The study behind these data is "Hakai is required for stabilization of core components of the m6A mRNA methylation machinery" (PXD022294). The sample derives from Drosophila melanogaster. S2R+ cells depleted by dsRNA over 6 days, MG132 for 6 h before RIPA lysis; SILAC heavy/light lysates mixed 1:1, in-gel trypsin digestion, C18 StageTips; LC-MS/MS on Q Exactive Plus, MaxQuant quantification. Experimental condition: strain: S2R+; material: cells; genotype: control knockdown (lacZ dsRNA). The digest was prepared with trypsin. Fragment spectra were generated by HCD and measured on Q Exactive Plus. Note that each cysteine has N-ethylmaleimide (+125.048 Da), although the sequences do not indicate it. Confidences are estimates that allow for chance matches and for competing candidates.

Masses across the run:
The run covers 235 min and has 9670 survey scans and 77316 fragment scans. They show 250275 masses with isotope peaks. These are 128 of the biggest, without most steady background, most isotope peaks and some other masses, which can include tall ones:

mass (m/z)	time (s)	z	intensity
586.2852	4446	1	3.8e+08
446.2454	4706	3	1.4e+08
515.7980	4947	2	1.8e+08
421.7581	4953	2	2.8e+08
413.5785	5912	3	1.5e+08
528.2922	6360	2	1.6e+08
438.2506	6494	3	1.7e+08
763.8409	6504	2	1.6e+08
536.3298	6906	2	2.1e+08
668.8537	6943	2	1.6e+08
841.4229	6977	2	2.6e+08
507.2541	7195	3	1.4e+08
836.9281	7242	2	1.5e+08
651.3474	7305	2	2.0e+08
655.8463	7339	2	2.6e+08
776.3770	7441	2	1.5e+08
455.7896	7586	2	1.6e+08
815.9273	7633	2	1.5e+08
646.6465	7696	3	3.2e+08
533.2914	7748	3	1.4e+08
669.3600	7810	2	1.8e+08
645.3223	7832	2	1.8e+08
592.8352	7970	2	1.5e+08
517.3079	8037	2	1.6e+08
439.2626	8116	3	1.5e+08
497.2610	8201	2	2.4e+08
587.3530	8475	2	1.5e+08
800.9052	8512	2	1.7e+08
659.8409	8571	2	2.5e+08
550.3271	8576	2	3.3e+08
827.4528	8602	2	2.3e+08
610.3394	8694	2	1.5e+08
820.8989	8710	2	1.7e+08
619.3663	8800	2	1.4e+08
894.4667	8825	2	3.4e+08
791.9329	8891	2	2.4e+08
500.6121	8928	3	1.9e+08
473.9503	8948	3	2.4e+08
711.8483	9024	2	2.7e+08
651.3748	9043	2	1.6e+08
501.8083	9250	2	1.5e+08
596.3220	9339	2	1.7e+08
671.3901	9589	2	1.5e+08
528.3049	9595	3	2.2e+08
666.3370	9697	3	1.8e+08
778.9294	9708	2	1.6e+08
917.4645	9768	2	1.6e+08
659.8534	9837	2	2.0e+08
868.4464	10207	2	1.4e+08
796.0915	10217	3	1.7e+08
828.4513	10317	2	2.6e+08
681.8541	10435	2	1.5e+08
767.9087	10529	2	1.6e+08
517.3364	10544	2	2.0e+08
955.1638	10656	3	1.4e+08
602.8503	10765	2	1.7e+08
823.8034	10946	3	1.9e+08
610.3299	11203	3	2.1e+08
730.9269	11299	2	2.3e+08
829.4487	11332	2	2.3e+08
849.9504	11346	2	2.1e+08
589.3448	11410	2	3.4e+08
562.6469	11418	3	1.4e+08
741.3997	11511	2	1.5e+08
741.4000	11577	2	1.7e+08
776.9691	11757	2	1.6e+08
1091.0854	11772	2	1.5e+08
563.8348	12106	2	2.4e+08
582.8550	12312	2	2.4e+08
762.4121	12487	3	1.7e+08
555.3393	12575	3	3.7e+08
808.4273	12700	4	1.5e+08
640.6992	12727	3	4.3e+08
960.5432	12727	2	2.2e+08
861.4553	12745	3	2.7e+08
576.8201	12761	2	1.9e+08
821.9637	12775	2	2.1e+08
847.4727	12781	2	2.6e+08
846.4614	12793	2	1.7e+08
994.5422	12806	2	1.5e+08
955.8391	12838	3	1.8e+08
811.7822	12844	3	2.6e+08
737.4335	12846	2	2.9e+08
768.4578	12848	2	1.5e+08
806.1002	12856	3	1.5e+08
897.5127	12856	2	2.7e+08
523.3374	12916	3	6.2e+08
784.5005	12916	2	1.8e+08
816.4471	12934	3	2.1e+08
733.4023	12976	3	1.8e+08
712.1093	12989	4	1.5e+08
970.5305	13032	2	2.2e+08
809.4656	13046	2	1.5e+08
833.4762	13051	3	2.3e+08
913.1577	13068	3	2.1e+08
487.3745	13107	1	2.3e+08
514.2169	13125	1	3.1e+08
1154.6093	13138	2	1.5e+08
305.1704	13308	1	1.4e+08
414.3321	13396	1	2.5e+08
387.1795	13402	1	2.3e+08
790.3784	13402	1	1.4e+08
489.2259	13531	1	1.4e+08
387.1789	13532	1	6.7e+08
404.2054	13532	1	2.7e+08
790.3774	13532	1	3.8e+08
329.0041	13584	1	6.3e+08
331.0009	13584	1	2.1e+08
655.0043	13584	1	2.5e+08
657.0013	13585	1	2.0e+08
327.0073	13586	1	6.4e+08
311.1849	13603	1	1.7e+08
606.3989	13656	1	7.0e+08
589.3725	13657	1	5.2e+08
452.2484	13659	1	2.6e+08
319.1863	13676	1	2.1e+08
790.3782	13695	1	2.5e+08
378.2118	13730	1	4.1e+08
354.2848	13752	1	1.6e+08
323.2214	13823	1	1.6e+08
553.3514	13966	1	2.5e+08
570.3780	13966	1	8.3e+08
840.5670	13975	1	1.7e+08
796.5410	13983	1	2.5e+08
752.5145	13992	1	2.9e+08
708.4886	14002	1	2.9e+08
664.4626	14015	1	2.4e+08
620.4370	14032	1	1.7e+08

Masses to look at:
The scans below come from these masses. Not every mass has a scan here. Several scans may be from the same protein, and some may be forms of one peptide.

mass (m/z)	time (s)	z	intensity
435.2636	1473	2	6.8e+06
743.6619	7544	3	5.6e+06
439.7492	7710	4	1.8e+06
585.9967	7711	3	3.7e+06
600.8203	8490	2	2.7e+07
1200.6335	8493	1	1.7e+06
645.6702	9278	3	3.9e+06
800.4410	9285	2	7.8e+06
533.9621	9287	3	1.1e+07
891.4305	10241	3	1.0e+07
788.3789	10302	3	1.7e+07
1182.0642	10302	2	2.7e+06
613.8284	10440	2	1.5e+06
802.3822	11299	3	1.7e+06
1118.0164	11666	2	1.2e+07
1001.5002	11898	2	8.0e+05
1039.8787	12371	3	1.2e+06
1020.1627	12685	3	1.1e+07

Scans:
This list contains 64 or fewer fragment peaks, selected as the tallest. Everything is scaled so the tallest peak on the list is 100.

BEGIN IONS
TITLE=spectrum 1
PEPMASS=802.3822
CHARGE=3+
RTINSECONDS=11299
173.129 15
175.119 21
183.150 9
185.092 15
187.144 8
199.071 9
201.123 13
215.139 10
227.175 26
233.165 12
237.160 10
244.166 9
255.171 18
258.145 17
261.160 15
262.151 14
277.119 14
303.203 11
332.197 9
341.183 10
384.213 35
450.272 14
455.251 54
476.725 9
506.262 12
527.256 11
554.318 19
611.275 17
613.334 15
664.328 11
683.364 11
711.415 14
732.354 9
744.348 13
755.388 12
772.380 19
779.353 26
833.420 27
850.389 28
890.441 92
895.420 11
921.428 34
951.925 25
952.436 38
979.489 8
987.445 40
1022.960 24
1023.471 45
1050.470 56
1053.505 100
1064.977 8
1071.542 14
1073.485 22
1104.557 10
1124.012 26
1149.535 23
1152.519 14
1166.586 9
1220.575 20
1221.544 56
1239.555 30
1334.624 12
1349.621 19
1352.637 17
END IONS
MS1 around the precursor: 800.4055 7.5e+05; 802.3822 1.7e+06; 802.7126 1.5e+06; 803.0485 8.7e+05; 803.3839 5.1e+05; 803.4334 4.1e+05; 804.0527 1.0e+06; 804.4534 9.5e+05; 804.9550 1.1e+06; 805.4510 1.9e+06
Interpretation: [+42.0106]-KSFTPEYGAESIYGGYYFGVK (45%); else anything else (55%)
Protein: Coatomer subunit beta' (beta'COP, O62621), if the peptide is right
Assignments: 1053.505 = y9, 890.441 = y8, 1221.544 = b11-H2O, 1023.471 = b9, 952.436 = b8, 1239.555 = b11, 833.420 = y7, 258.145 = b2, 611.275 = b11-H2O++, 1352.637 = b12, 613.334 = y5, 173.129 = internal SI-CO, 1152.519 = b10, 450.272 = y4, 201.123 = internal SI, 506.262 = b4, 1334.624 = b12-H2O, 527.256 = y9++, 895.420 = b7, 303.203 = y3, 732.354 = b6, 476.725 = b8++, 1166.586 = y10

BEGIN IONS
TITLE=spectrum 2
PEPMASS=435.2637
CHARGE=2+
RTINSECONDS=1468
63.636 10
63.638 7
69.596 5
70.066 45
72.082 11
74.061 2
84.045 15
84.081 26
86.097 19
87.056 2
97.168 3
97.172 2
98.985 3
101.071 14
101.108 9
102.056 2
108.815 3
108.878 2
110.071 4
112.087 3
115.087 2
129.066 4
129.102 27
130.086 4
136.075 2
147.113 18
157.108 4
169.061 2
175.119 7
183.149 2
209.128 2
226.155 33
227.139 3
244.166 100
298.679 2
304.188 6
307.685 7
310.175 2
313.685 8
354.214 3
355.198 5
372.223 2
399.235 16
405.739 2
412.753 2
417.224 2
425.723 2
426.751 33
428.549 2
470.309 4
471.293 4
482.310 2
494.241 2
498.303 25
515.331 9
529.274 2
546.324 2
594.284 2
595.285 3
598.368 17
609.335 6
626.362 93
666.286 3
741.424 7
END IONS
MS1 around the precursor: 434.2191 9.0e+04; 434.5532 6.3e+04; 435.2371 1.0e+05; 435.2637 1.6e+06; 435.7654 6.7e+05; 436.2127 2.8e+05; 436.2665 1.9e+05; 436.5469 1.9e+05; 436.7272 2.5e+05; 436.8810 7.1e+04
Interpretation: RIEVQPK (99%)
Protein: Coatomer subunit beta' (beta'COP, O62621)
Assignments: 244.166 = y2, 626.362 = b5, 70.066 = immonium P, 226.155 = y2-H2O, 426.751 = precursor-NH3++, 129.102 = y1-H2O, 84.081 = immonium K-NH3, 498.303 = b4, 86.097 = immonium L/I, 147.113 = y1, 598.368 = a5, 399.235 = b3, 84.045 = immonium E-H2O, 101.071 = immonium Q, 72.082 = immonium V, 101.108 = immonium K, 313.685 = b5++, 609.335 = b5-NH3, 355.198 = y3-NH3, 471.293 = y4, 470.309 = a4, 130.086 = y1-NH3, 227.139 = y2-NH3, 112.087 = immonium R-NH3, 354.214 = y3-H2O, 102.056 = immonium E, 372.223 = y3

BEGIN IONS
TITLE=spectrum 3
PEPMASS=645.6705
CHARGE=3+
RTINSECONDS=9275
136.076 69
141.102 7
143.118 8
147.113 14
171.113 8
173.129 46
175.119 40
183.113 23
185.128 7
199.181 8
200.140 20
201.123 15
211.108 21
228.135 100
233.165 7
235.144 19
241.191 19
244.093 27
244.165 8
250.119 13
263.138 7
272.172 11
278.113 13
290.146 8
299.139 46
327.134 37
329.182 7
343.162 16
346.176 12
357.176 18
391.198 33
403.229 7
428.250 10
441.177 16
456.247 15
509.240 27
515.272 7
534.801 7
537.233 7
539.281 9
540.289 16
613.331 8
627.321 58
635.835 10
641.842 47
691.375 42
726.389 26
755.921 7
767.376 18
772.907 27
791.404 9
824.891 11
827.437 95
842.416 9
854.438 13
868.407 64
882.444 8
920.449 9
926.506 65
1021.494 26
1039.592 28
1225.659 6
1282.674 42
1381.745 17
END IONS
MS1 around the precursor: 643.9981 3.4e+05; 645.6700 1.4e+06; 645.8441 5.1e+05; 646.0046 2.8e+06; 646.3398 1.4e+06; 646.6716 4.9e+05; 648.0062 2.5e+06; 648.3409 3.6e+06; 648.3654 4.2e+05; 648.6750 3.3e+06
Interpretation: INYYVGGEIVTVSHLDR (99%)
Protein: Coatomer subunit beta' (beta'COP, O62621)
Assignments: 228.135 = b2, 827.437 = y7, 136.076 = immonium Y, 926.506 = y8, 627.321 = y5, 641.842 = y12++, 173.129 = internal VT-CO, 299.139 = internal YY-CO, 1282.674 = y12, 691.375 = y13++, 175.119 = y1, 327.134 = internal YY, 391.198 = b3, 1039.592 = y9, 244.093 = internal GGE, 772.907 = y14++, 726.389 = y6, 183.113 = internal VT-H2O, 211.108 = b2-NH3, 200.140 = a2, 235.144 = internal YV-CO, 767.376 = b7, 357.176 = internal GGEI, 1381.745 = y13, 441.177 = internal NYY, 343.162 = internal VGGE, 540.289 = y4, 201.123 = internal VT, 250.119 = internal NY-CO, 854.438 = y15++, 278.113 = internal NY, 613.331 = y11++, 290.146 = y2, 537.233 = b4-NH3, 403.229 = y3, 263.138 = internal YV, 1225.659 = y11

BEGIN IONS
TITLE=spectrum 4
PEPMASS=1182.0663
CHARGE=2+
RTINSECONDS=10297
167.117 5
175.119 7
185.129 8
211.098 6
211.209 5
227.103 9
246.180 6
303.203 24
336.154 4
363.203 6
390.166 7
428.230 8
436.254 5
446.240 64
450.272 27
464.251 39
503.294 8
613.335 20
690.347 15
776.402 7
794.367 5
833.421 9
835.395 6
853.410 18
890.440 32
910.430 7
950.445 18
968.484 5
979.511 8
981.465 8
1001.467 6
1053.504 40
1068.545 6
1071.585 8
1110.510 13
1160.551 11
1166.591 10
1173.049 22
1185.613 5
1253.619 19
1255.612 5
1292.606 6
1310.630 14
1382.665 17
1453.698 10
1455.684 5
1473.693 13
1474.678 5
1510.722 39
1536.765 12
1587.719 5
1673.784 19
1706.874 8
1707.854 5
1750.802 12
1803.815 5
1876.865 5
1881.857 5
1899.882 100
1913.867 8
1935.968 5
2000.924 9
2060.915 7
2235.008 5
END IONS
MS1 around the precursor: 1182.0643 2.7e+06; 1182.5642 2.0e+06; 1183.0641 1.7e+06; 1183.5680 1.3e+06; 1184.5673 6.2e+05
Interpretation: KSFTPEYGAESIYGGYYFGVK (99%)
Protein: Coatomer subunit beta' (beta'COP, O62621)
Assignments: 1899.882 = y17, 446.240 = b4-H2O, 1053.504 = y9, 464.251 = b4, 1510.722 = y14, 890.440 = y8, 450.272 = y4, 303.203 = y3, 613.335 = y5, 1253.619 = y11, 1673.784 = y15, 853.410 = b7, 950.445 = y17++, 1382.665 = y12, 690.347 = b6, 1310.630 = b12, 1110.510 = b10, 1473.693 = b13, 1750.802 = b16, 1453.698 = y13, 1166.591 = y10, 833.421 = y7, 2000.924 = y18, 227.103 = internal PE, 981.465 = b9, 1913.867 = b17, 910.430 = b8, 390.166 = internal PEY, 2060.915 = b18, 776.402 = y6, 363.203 = b3, 835.395 = b7-H2O, 1292.606 = b12-H2O, 246.180 = y2, 436.254 = a4, 1881.857 = y17-H2O, 1587.719 = b15, 794.367 = b15++, 1455.684 = b13-H2O, 336.154 = internal SFT

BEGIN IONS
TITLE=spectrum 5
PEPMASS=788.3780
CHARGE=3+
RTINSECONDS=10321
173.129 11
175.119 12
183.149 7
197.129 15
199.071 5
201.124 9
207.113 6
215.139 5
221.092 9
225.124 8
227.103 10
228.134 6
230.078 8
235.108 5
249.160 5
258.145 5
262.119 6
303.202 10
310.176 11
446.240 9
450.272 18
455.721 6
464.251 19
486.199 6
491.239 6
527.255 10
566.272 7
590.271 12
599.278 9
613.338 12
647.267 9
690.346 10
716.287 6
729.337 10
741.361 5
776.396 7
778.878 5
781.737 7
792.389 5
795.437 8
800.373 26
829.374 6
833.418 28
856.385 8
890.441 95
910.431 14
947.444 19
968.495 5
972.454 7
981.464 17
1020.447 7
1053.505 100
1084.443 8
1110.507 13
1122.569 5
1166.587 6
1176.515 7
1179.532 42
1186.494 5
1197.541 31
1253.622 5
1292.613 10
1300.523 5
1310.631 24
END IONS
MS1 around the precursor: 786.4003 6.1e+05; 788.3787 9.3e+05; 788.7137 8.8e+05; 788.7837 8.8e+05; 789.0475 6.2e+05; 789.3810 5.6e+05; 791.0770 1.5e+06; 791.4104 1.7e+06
The same neutral mass as scan 4, at another charge and at about the same time. Shared peaks include scan 4's y4, y5, y6, y7, y8, y9, y10 and y11.
Interpretation: KSFTPEYGAESIYGGYYFGVK (99%)
Protein: Coatomer subunit beta' (beta'COP, O62621)
Assignments: 1053.505 = y9, 890.441 = y8, 1179.532 = b11-H2O, 1197.541 = b11, 833.418 = y7, 1310.631 = b12, 464.251 = b4, 450.272 = y4, 981.464 = b9, 910.431 = b8, 1110.507 = b10, 613.338 = y5, 590.271 = b11-H2O++, 173.129 = internal SI-CO, 527.255 = y9++, 303.202 = y3, 690.346 = b6, 227.103 = internal PE, 1292.613 = b12-H2O, 221.092 = internal YG, 599.278 = b11++, 647.267 = internal PEYGAE, 446.240 = b4-H2O, 201.124 = internal SI, 776.396 = y6, 491.239 = b9++, 207.113 = internal SF-CO, 1166.587 = y10, 455.721 = b8++, 235.108 = internal SF, 1253.622 = y11

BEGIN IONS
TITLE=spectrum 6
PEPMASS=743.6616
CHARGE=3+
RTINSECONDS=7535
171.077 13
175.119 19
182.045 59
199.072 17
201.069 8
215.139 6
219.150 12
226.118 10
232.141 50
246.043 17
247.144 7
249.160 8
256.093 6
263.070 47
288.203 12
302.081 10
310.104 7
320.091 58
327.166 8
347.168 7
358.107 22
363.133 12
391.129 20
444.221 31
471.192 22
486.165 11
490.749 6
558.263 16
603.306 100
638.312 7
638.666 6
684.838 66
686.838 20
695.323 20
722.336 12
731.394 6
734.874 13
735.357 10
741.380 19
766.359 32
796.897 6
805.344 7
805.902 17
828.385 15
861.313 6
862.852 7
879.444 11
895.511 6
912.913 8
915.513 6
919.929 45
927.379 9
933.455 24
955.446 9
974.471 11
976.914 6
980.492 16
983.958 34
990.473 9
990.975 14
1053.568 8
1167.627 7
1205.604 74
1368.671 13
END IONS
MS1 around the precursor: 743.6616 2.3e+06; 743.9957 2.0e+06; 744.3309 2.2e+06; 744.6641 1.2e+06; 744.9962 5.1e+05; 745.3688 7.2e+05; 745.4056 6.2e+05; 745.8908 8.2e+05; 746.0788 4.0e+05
Interpretation: DM[+15.9949]GACEIYPQTIAHNPN[+0.9840]GR (99%)
Protein: Coatomer subunit beta' (beta'COP, O62621)
Assignments: 603.306 = y11++, 1205.604 = y11, 684.838 = y12++, 320.091 = b3, 232.141 = y2, 263.070 = b2, 919.929 = y15++, 983.958 = y17++, 766.359 = y7, 444.221 = y4, 358.107 = internal CE, 471.192 = internal CEI, 391.129 = b4, 695.323 = y6, 741.380 = y13++, 175.119 = y1, 199.072 = b2-CH4SO, 805.902 = y14++, 980.492 = y9, 558.263 = y5, 1368.671 = y12, 363.133 = a4, 879.444 = y8, 486.165 = internal GACE, 302.081 = b3-H2O, 226.118 = internal PQ, 955.446 = y16++, 327.166 = internal PQT, 347.168 = y3, 256.093 = b3-CH4SO, 796.897 = y14-H2O++, 861.313 = b7, 490.749 = y9++, 215.139 = internal TI

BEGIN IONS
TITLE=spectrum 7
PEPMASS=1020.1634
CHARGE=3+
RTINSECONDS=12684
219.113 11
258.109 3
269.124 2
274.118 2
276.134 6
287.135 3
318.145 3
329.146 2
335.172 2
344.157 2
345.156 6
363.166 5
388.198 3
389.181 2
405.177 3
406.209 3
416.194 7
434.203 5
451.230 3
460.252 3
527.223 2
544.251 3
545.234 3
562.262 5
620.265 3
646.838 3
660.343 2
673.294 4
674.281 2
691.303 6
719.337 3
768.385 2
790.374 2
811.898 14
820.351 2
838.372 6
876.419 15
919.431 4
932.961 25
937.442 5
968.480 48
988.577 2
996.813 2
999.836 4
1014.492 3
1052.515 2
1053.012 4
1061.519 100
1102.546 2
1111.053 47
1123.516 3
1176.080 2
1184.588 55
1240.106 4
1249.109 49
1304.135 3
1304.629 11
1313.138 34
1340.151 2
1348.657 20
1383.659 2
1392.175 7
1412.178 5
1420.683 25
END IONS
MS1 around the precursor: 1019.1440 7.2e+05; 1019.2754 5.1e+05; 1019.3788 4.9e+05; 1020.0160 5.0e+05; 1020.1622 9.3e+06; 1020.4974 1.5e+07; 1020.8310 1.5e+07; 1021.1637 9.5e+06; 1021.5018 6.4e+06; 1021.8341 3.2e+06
Interpretation: AFGSAQEFVWALESNEYAIRENNGTVR (99%)
Protein: Coatomer subunit beta' (beta'COP, O62621)
Assignments: 1061.519 = y18++, 1184.588 = y20++, 1249.109 = y21++, 968.480 = y17++, 1111.053 = y19++, 1313.138 = y22++, 932.961 = y16++, 1420.683 = y25++, 1348.657 = y23++, 876.419 = y15++, 811.898 = y14++, 1304.629 = y22-NH3++, 219.113 = b2, 416.194 = b5-H2O, 1392.175 = y24++, 276.134 = b3, 691.303 = b7, 838.372 = b8, 345.156 = b4-H2O, 937.442 = b9, 562.262 = b6, 1412.178 = y25-NH3++, 434.203 = b5, 363.166 = b4, 1053.012 = y18-NH3++, 673.294 = b7-H2O, 1240.106 = y21-H2O++, 919.431 = b9-H2O, 1014.492 = precursor-NH3+++, 406.209 = a5, 646.838 = y11++, 545.234 = b6-NH3, 287.135 = internal SAQ, 1123.516 = b10, 258.109 = internal QE, 544.251 = b6-H2O, 1304.135 = y22-H2O++, 405.177 = internal QEF, 1102.546 = y19-NH3++, 1176.080 = y20-NH3++, 768.385 = y13++, 269.124 = internal SAQ-H2O, 344.157 = internal GSAQ, 660.343 = y6, 335.172 = a4, 329.146 = internal AQE, 674.281 = b7-NH3, 1052.515 = y18-H2O++, 1383.659 = y24-NH3++, 1340.151 = y23-NH3++

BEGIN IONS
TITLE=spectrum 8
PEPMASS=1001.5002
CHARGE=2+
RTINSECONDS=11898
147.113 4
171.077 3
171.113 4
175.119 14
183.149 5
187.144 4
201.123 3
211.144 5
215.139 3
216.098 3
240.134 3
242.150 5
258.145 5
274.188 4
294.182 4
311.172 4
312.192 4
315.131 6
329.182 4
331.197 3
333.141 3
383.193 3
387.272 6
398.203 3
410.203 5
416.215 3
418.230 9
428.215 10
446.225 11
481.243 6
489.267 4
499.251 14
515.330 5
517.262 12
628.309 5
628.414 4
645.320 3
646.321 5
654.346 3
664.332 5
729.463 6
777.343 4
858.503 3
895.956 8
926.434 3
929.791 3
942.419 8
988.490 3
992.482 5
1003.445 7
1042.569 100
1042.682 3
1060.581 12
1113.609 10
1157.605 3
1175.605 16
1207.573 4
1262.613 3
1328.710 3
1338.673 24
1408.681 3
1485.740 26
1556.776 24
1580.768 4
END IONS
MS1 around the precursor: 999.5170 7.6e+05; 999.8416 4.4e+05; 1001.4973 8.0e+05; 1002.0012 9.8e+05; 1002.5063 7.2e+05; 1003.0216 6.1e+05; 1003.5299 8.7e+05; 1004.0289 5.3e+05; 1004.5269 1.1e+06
Interpretation: TSSGLAFYDW[+15.9949]ETLQLVR (90%)
Protein: Coatomer subunit beta' (beta'COP, O62621)
Assignments: 1042.569 = y8-H2O, 1485.740 = y11, 1338.673 = y10, 1556.776 = y12, 1175.605 = y9, 175.119 = y1, 499.251 = b6-H2O, 517.262 = b6, 1060.581 = y8, 446.225 = b5, 428.215 = b5-H2O, 418.230 = a5, 942.419 = b9, 315.131 = b4-H2O, 387.272 = y3, 729.463 = y6, 242.150 = internal LQ, 515.330 = y4, 646.321 = b7-H2O, 664.332 = b7, 258.145 = internal SGL, 628.414 = y5, 274.188 = y2, 329.182 = internal SGLA, 187.144 = internal TL-CO, 171.113 = internal GL, 489.267 = a6, 333.141 = b4, 858.503 = y7, 240.134 = internal SGL-H2O, 215.139 = internal TL, 1157.605 = y9-H2O, 171.077 = b2-H2O

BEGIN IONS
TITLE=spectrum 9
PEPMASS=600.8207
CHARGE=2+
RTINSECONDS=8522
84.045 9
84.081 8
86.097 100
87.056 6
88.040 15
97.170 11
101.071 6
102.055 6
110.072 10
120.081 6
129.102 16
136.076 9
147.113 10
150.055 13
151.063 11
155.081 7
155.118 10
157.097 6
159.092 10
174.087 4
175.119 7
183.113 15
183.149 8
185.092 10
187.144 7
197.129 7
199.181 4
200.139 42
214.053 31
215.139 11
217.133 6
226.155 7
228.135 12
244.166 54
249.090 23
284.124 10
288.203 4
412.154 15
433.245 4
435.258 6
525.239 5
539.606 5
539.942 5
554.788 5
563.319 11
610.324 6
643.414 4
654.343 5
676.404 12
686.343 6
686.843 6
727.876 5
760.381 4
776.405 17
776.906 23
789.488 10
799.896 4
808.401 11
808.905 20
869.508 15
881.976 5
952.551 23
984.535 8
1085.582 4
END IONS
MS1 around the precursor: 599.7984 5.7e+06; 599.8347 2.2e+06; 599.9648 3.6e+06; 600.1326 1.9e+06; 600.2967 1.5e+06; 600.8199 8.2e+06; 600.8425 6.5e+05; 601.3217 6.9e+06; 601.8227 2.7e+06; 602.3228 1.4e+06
Interpretation: TM[+15.9949]YLLGYVPK (99%)
Protein: Coatomer subunit beta' (beta'COP, O62621)
Assignments: 86.097 = immonium L/I, 244.166 = y2, 249.090 = b2, 952.551 = y8, 129.102 = y1-H2O, 412.154 = b3, 676.404 = y6, 563.319 = y5, 185.092 = b2-CH4SO, 789.488 = y7, 147.113 = y1, 136.076 = immonium Y, 84.081 = immonium K-NH3, 226.155 = y2-H2O, 525.239 = b4, 433.245 = internal LGYV

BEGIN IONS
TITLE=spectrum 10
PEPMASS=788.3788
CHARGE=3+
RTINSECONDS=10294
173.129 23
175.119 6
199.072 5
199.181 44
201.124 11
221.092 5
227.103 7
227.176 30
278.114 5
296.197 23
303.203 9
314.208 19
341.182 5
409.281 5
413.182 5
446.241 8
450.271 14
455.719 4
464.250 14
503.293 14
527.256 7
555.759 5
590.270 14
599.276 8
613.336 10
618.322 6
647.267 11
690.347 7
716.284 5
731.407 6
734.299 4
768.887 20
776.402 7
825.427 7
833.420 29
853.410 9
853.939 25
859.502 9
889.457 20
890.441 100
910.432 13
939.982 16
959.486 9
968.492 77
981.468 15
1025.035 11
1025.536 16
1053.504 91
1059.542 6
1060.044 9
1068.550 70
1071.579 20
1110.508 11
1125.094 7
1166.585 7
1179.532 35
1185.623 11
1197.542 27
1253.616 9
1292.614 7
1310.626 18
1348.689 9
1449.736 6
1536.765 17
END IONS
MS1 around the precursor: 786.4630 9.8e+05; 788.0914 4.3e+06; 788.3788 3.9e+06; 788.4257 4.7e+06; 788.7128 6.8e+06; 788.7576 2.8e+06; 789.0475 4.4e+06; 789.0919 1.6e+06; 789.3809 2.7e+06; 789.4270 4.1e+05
The same precursor as scan 5 and at about the same time. The peaks in common include that scan's y5, y6, y7, y8, y9, y9++, y10 and y11.
Interpretation: KSFTPEYGAESIYGGYYFGVK (99%)
Protein: Coatomer subunit beta' (beta'COP, O62621)
Assignments: 890.441 = y8, 1053.504 = y9, 1179.532 = b11-H2O, 833.420 = y7, 1197.542 = b11, 173.129 = internal SI-CO, 1310.626 = b12, 981.468 = b9, 590.270 = b11-H2O++, 450.271 = y4, 464.250 = b4, 910.432 = b8, 1110.508 = b10, 201.124 = internal SI, 647.267 = internal PEYGAE, 613.336 = y5, 303.203 = y3, 853.410 = b7, 1253.616 = y11, 446.241 = b4-H2O, 599.276 = b11++, 1292.614 = b12-H2O, 527.256 = y9++, 776.402 = y6, 227.103 = internal PE, 1166.585 = y10, 690.347 = b6, 221.092 = internal YG, 555.759 = b10++, 278.114 = internal YGG, 455.719 = b8++

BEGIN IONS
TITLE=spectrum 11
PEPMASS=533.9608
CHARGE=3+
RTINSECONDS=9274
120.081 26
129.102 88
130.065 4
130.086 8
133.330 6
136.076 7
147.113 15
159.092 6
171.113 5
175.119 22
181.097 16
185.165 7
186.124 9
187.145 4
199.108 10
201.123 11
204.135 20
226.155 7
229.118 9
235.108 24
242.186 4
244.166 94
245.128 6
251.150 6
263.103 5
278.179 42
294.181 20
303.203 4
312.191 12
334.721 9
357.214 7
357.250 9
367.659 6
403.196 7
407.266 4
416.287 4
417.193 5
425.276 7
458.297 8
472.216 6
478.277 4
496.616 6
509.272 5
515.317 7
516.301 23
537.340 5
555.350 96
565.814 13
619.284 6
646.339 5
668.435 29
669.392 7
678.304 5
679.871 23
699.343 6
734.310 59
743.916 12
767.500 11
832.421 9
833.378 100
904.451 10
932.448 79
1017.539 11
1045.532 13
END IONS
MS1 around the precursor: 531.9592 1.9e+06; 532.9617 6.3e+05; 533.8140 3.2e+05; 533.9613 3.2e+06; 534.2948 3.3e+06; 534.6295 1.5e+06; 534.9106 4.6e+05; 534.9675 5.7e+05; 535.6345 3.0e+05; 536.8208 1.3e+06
Interpretation: DFERADVVLPTIPK (99%)
Protein: Coatomer subunit beta' (beta'COP, O62621)
Assignments: 833.378 = b7, 555.350 = y5, 244.166 = y2, 129.102 = y1-H2O, 932.448 = b8, 734.310 = b6, 278.179 = y5++, 668.435 = y6, 120.081 = immonium F, 235.108 = a2, 294.181 = internal LPT-H2O, 181.097 = internal PT-H2O, 147.113 = y1, 1045.532 = b9, 312.191 = internal LPT, 1017.539 = a9, 767.500 = y7, 199.108 = internal PT, 904.451 = a8, 334.721 = y6++, 357.250 = y3, 130.086 = y1-NH3, 458.297 = y4, 425.276 = y8-NH3++, 669.392 = y12++, 226.155 = y2-H2O, 367.659 = b6++, 619.284 = b5, 472.216 = internal ERAD, 263.103 = b2, 171.113 = internal PT-CO, 417.193 = b7++, 537.340 = y5-H2O

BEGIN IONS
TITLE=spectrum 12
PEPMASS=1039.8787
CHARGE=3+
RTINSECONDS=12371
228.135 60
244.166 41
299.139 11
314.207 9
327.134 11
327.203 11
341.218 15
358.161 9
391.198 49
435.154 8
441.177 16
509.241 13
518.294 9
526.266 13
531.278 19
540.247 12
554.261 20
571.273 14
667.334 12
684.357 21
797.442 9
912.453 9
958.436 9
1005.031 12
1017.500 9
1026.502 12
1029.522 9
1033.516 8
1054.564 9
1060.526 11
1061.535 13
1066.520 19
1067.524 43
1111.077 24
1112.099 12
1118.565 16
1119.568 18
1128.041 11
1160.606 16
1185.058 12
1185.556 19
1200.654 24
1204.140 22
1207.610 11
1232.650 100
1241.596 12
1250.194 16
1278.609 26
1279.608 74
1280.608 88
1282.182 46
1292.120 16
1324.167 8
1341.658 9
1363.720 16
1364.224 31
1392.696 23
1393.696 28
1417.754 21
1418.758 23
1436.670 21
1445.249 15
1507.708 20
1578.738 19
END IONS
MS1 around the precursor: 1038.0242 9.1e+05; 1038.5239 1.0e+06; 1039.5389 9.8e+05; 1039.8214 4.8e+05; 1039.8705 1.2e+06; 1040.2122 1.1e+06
Interpretation: INYYVGGEIVTVSHLDRTM[+15.9949]YLLGYVPK with an M+1 precursor (90%)
Protein: Coatomer subunit beta' (beta'COP, O62621)
Assignments: 1232.650 = y22++, 228.135 = b2, 391.198 = b3, 1282.182 = y23++, 244.166 = y2, 1364.224 = y24++ isotope, 1200.654 = y22-CH4SO++, 1204.140 = y21++, 554.261 = b4, 441.177 = internal NYY, 1363.720 = y24++, 1250.194 = y23-CH4SO++, 1445.249 = y25++, 526.266 = a4, 1005.031 = y17++, 540.247 = internal NYYV, 314.207 = internal IVT, 1054.564 = y18++

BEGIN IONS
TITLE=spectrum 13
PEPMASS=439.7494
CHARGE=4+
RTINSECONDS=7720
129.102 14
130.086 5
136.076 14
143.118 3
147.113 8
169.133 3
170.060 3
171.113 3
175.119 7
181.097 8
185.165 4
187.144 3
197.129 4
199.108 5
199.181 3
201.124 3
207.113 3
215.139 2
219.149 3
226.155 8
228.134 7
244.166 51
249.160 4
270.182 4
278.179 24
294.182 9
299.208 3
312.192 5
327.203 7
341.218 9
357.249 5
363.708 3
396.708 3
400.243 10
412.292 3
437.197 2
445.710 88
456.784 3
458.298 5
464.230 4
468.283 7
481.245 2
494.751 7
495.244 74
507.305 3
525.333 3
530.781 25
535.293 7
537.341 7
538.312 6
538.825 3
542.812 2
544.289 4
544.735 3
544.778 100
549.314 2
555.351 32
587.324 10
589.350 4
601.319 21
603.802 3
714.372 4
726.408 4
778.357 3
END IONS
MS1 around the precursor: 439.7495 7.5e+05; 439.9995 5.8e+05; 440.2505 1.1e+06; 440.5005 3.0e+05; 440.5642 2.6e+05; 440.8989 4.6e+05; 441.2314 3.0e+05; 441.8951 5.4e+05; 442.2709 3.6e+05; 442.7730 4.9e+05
Relative to scan 11, this peptide measures about 156.11 Da heavier. Shared peaks include that scan's y1, y2, y3, y4, y5 and y5++. Moved by the same mass, divided by the ion's charge: that scan's b6++ to 445.710 (b7++ here), b7++ to 495.244 (b8++ here).
Interpretation: RDFERADVVLPTIPK (99%)
Protein: Coatomer subunit beta' (beta'COP, O62621)
Assignments: 544.778 = b9++, 445.710 = b7++, 495.244 = b8++, 244.166 = y2, 555.351 = y5, 278.179 = y5++, 601.319 = b10++, 129.102 = y1-H2O, 294.182 = internal LPT-H2O, 147.113 = y1, 181.097 = internal PT-H2O, 226.155 = y2-H2O, 537.341 = y5-H2O, 130.086 = y1-NH3, 458.298 = y4, 357.249 = y3, 199.108 = internal PT, 312.192 = internal LPT, 197.129 = internal TI-H2O, 171.113 = internal PT-CO, 187.144 = internal TI-CO, 215.139 = internal TI, 437.197 = b7-NH3++

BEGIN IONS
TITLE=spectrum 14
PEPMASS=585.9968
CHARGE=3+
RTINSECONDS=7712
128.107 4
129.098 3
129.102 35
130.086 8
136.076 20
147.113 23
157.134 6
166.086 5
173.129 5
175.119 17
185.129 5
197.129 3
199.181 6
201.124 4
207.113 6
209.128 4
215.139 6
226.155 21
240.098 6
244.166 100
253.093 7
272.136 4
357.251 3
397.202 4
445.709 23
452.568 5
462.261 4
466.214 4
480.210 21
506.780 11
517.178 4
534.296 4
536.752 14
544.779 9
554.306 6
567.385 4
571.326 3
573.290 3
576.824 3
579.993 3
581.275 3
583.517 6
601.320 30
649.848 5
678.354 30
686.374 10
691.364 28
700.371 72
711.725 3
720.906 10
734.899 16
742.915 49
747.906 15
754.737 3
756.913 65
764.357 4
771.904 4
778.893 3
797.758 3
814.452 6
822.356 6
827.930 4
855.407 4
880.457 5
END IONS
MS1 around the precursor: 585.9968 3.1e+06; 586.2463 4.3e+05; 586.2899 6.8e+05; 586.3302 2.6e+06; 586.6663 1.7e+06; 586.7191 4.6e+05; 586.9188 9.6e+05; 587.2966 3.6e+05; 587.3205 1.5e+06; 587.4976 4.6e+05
The same neutral mass as scan 13, at another charge and at about the same time. The peaks in common include scan 13's b7++, b9++, b10++, y1, y2 and y3.
Interpretation: RDFERADVVLPTIPK (99%)
Protein: Coatomer subunit beta' (beta'COP, O62621)
Assignments: 244.166 = y2, 700.371 = b12++, 756.913 = b13++, 129.102 = y1-H2O, 601.320 = b10++, 691.364 = b12-H2O++, 445.709 = b7++, 147.113 = y1, 226.155 = y2-H2O, 747.906 = b13-H2O++, 544.779 = b9++, 130.086 = y1-NH3, 215.139 = internal TI, 649.848 = b11++, 272.136 = b2, 579.993 = precursor-H2O+++, 357.251 = y3, 197.129 = internal TI-H2O

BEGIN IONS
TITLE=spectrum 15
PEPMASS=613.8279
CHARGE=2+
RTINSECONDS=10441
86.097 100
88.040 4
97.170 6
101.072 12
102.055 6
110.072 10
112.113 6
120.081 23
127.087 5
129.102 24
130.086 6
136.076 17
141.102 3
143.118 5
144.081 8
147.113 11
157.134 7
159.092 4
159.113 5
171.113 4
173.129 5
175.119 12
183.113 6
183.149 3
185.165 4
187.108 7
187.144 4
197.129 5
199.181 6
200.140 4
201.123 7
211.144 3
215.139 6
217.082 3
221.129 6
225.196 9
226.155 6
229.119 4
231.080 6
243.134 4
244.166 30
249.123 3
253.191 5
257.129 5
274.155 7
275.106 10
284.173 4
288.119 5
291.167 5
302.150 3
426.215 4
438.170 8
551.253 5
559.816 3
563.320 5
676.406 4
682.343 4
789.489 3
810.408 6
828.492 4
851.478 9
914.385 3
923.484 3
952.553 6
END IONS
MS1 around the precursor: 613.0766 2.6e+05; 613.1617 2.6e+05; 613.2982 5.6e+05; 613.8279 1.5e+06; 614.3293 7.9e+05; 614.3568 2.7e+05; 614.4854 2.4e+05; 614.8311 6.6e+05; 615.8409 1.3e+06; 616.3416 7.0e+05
Compared with scan 9, this peptide measures about 26.01 Da heavier. Recurring here: that scan's y1, y2, y5, y6, y7 and y8. Moved by the same mass: scan 9's b2 to 275.106, b3 to 438.170, b4 to 551.253.
Interpretation: [+26.0157]-TM[+15.9949]YLLGYVPK (90%)
Protein: Coatomer subunit beta' (beta'COP, O62621)
Assignments: 86.097 = immonium L/I, 244.166 = y2, 129.102 = y1-H2O, 136.076 = immonium Y, 147.113 = y1, 275.106 = b2, 438.170 = b3, 952.553 = y8, 130.086 = y1-NH3, 226.155 = y2-H2O, 551.253 = b4, 563.320 = y5, 676.406 = y6, 789.489 = y7

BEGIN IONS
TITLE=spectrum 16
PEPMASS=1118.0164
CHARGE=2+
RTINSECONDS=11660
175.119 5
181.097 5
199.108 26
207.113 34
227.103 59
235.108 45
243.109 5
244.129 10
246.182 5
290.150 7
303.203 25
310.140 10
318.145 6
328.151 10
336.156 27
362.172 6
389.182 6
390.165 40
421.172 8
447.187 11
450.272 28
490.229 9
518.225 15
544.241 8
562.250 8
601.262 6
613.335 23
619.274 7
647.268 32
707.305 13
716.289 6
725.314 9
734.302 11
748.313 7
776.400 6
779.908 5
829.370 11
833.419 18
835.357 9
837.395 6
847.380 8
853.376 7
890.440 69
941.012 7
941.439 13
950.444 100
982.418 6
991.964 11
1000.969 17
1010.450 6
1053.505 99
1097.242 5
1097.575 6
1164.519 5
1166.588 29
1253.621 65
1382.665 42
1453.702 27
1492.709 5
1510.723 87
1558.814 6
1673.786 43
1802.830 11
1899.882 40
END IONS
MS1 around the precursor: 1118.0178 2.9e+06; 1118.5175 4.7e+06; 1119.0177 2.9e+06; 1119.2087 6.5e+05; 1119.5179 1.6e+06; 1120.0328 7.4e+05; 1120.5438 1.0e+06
Compared with scan 5, the neutral mass is about 128.09 Da lighter. The peaks in common include that scan's y4, y5, y6, y7, y8, y9, y10 and y11. Shifted by that mass: scan 5's b4 to 336.156 (b3 here), b6 to 562.250 (b5 here), b9 to 853.376 (b8 here), b10 to 982.418 (b9 here).
Interpretation: SFTPEYGAESIYGGYYFGVK (99%)
Protein: Coatomer subunit beta' (beta'COP, O62621)
Assignments: 950.444 = y17++, 1053.505 = y9, 1510.723 = y14, 890.440 = y8, 1253.621 = y11, 227.103 = internal PE, 235.108 = b2, 1673.786 = y15, 1382.665 = y12, 1899.882 = y17, 390.165 = internal PEY, 207.113 = a2, 647.268 = internal PEYGAE, 1166.588 = y10, 450.272 = y4, 1453.702 = y13, 336.156 = b3, 199.108 = internal TP, 303.203 = y3, 613.335 = y5, 833.419 = y7, 1000.969 = y18++, 518.225 = internal PEYGA, 707.305 = b6-H2O, 941.439 = y17-H2O++, 1802.830 = y16, 447.187 = internal PEYG, 991.964 = y18-H2O++, 310.140 = internal TPE-H2O, 328.151 = internal TPE, 725.314 = b6, 835.357 = b8-H2O, 544.241 = b5-H2O, 562.250 = b5, 421.172 = internal EYGA, 853.376 = b8, 837.395 = y15++, 318.145 = b3-H2O, 982.418 = b9, 776.400 = y6, 181.097 = internal TP-H2O, 246.182 = y2, 1164.519 = b11-H2O, 1492.709 = y14-H2O

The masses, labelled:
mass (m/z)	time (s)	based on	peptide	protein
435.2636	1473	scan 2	RIEVQPK	beta'COP
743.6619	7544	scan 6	DM[+15.9949]GACEIYPQTIAHNPN[+0.9840]GR	beta'COP
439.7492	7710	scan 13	RDFERADVVLPTIPK	beta'COP
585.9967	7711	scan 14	RDFERADVVLPTIPK	beta'COP
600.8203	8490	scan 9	TM[+15.9949]YLLGYVPK	beta'COP
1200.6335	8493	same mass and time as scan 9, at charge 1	TM[+15.9949]YLLGYVPK	beta'COP
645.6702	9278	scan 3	INYYVGGEIVTVSHLDR	beta'COP
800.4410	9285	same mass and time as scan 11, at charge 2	DFERADVVLPTIPK	beta'COP
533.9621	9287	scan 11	DFERADVVLPTIPK	beta'COP
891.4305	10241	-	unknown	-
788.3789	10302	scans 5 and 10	KSFTPEYGAESIYGGYYFGVK	beta'COP
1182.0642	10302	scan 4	KSFTPEYGAESIYGGYYFGVK	beta'COP
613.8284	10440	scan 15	[+26.0157]-TM[+15.9949]YLLGYVPK	beta'COP
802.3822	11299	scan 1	[+42.0106]-KSFTPEYGAESIYGGYYFGVK (only a guess)	beta'COP, if the peptide is right
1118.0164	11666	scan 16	SFTPEYGAESIYGGYYFGVK	beta'COP
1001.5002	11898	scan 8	TSSGLAFYDW[+15.9949]ETLQLVR	beta'COP
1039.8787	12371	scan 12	INYYVGGEIVTVSHLDRTM[+15.9949]YLLGYVPK with an M+1 precursor	beta'COP
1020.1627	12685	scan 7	AFGSAQEFVWALESNEYAIRENNGTVR	beta'COP

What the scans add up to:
- Scans 2, 3, 4, 5, 6, 7, 8, 9, 10, 11, 12, 13, 14, 15 and 16: 11 peptides of Coatomer subunit beta' (beta'COP, O62621). These scans cover residues 349-367, 389-415, 424-468, 545-571 and 603-617 of its 914 residues. Scan 1 may belong here too.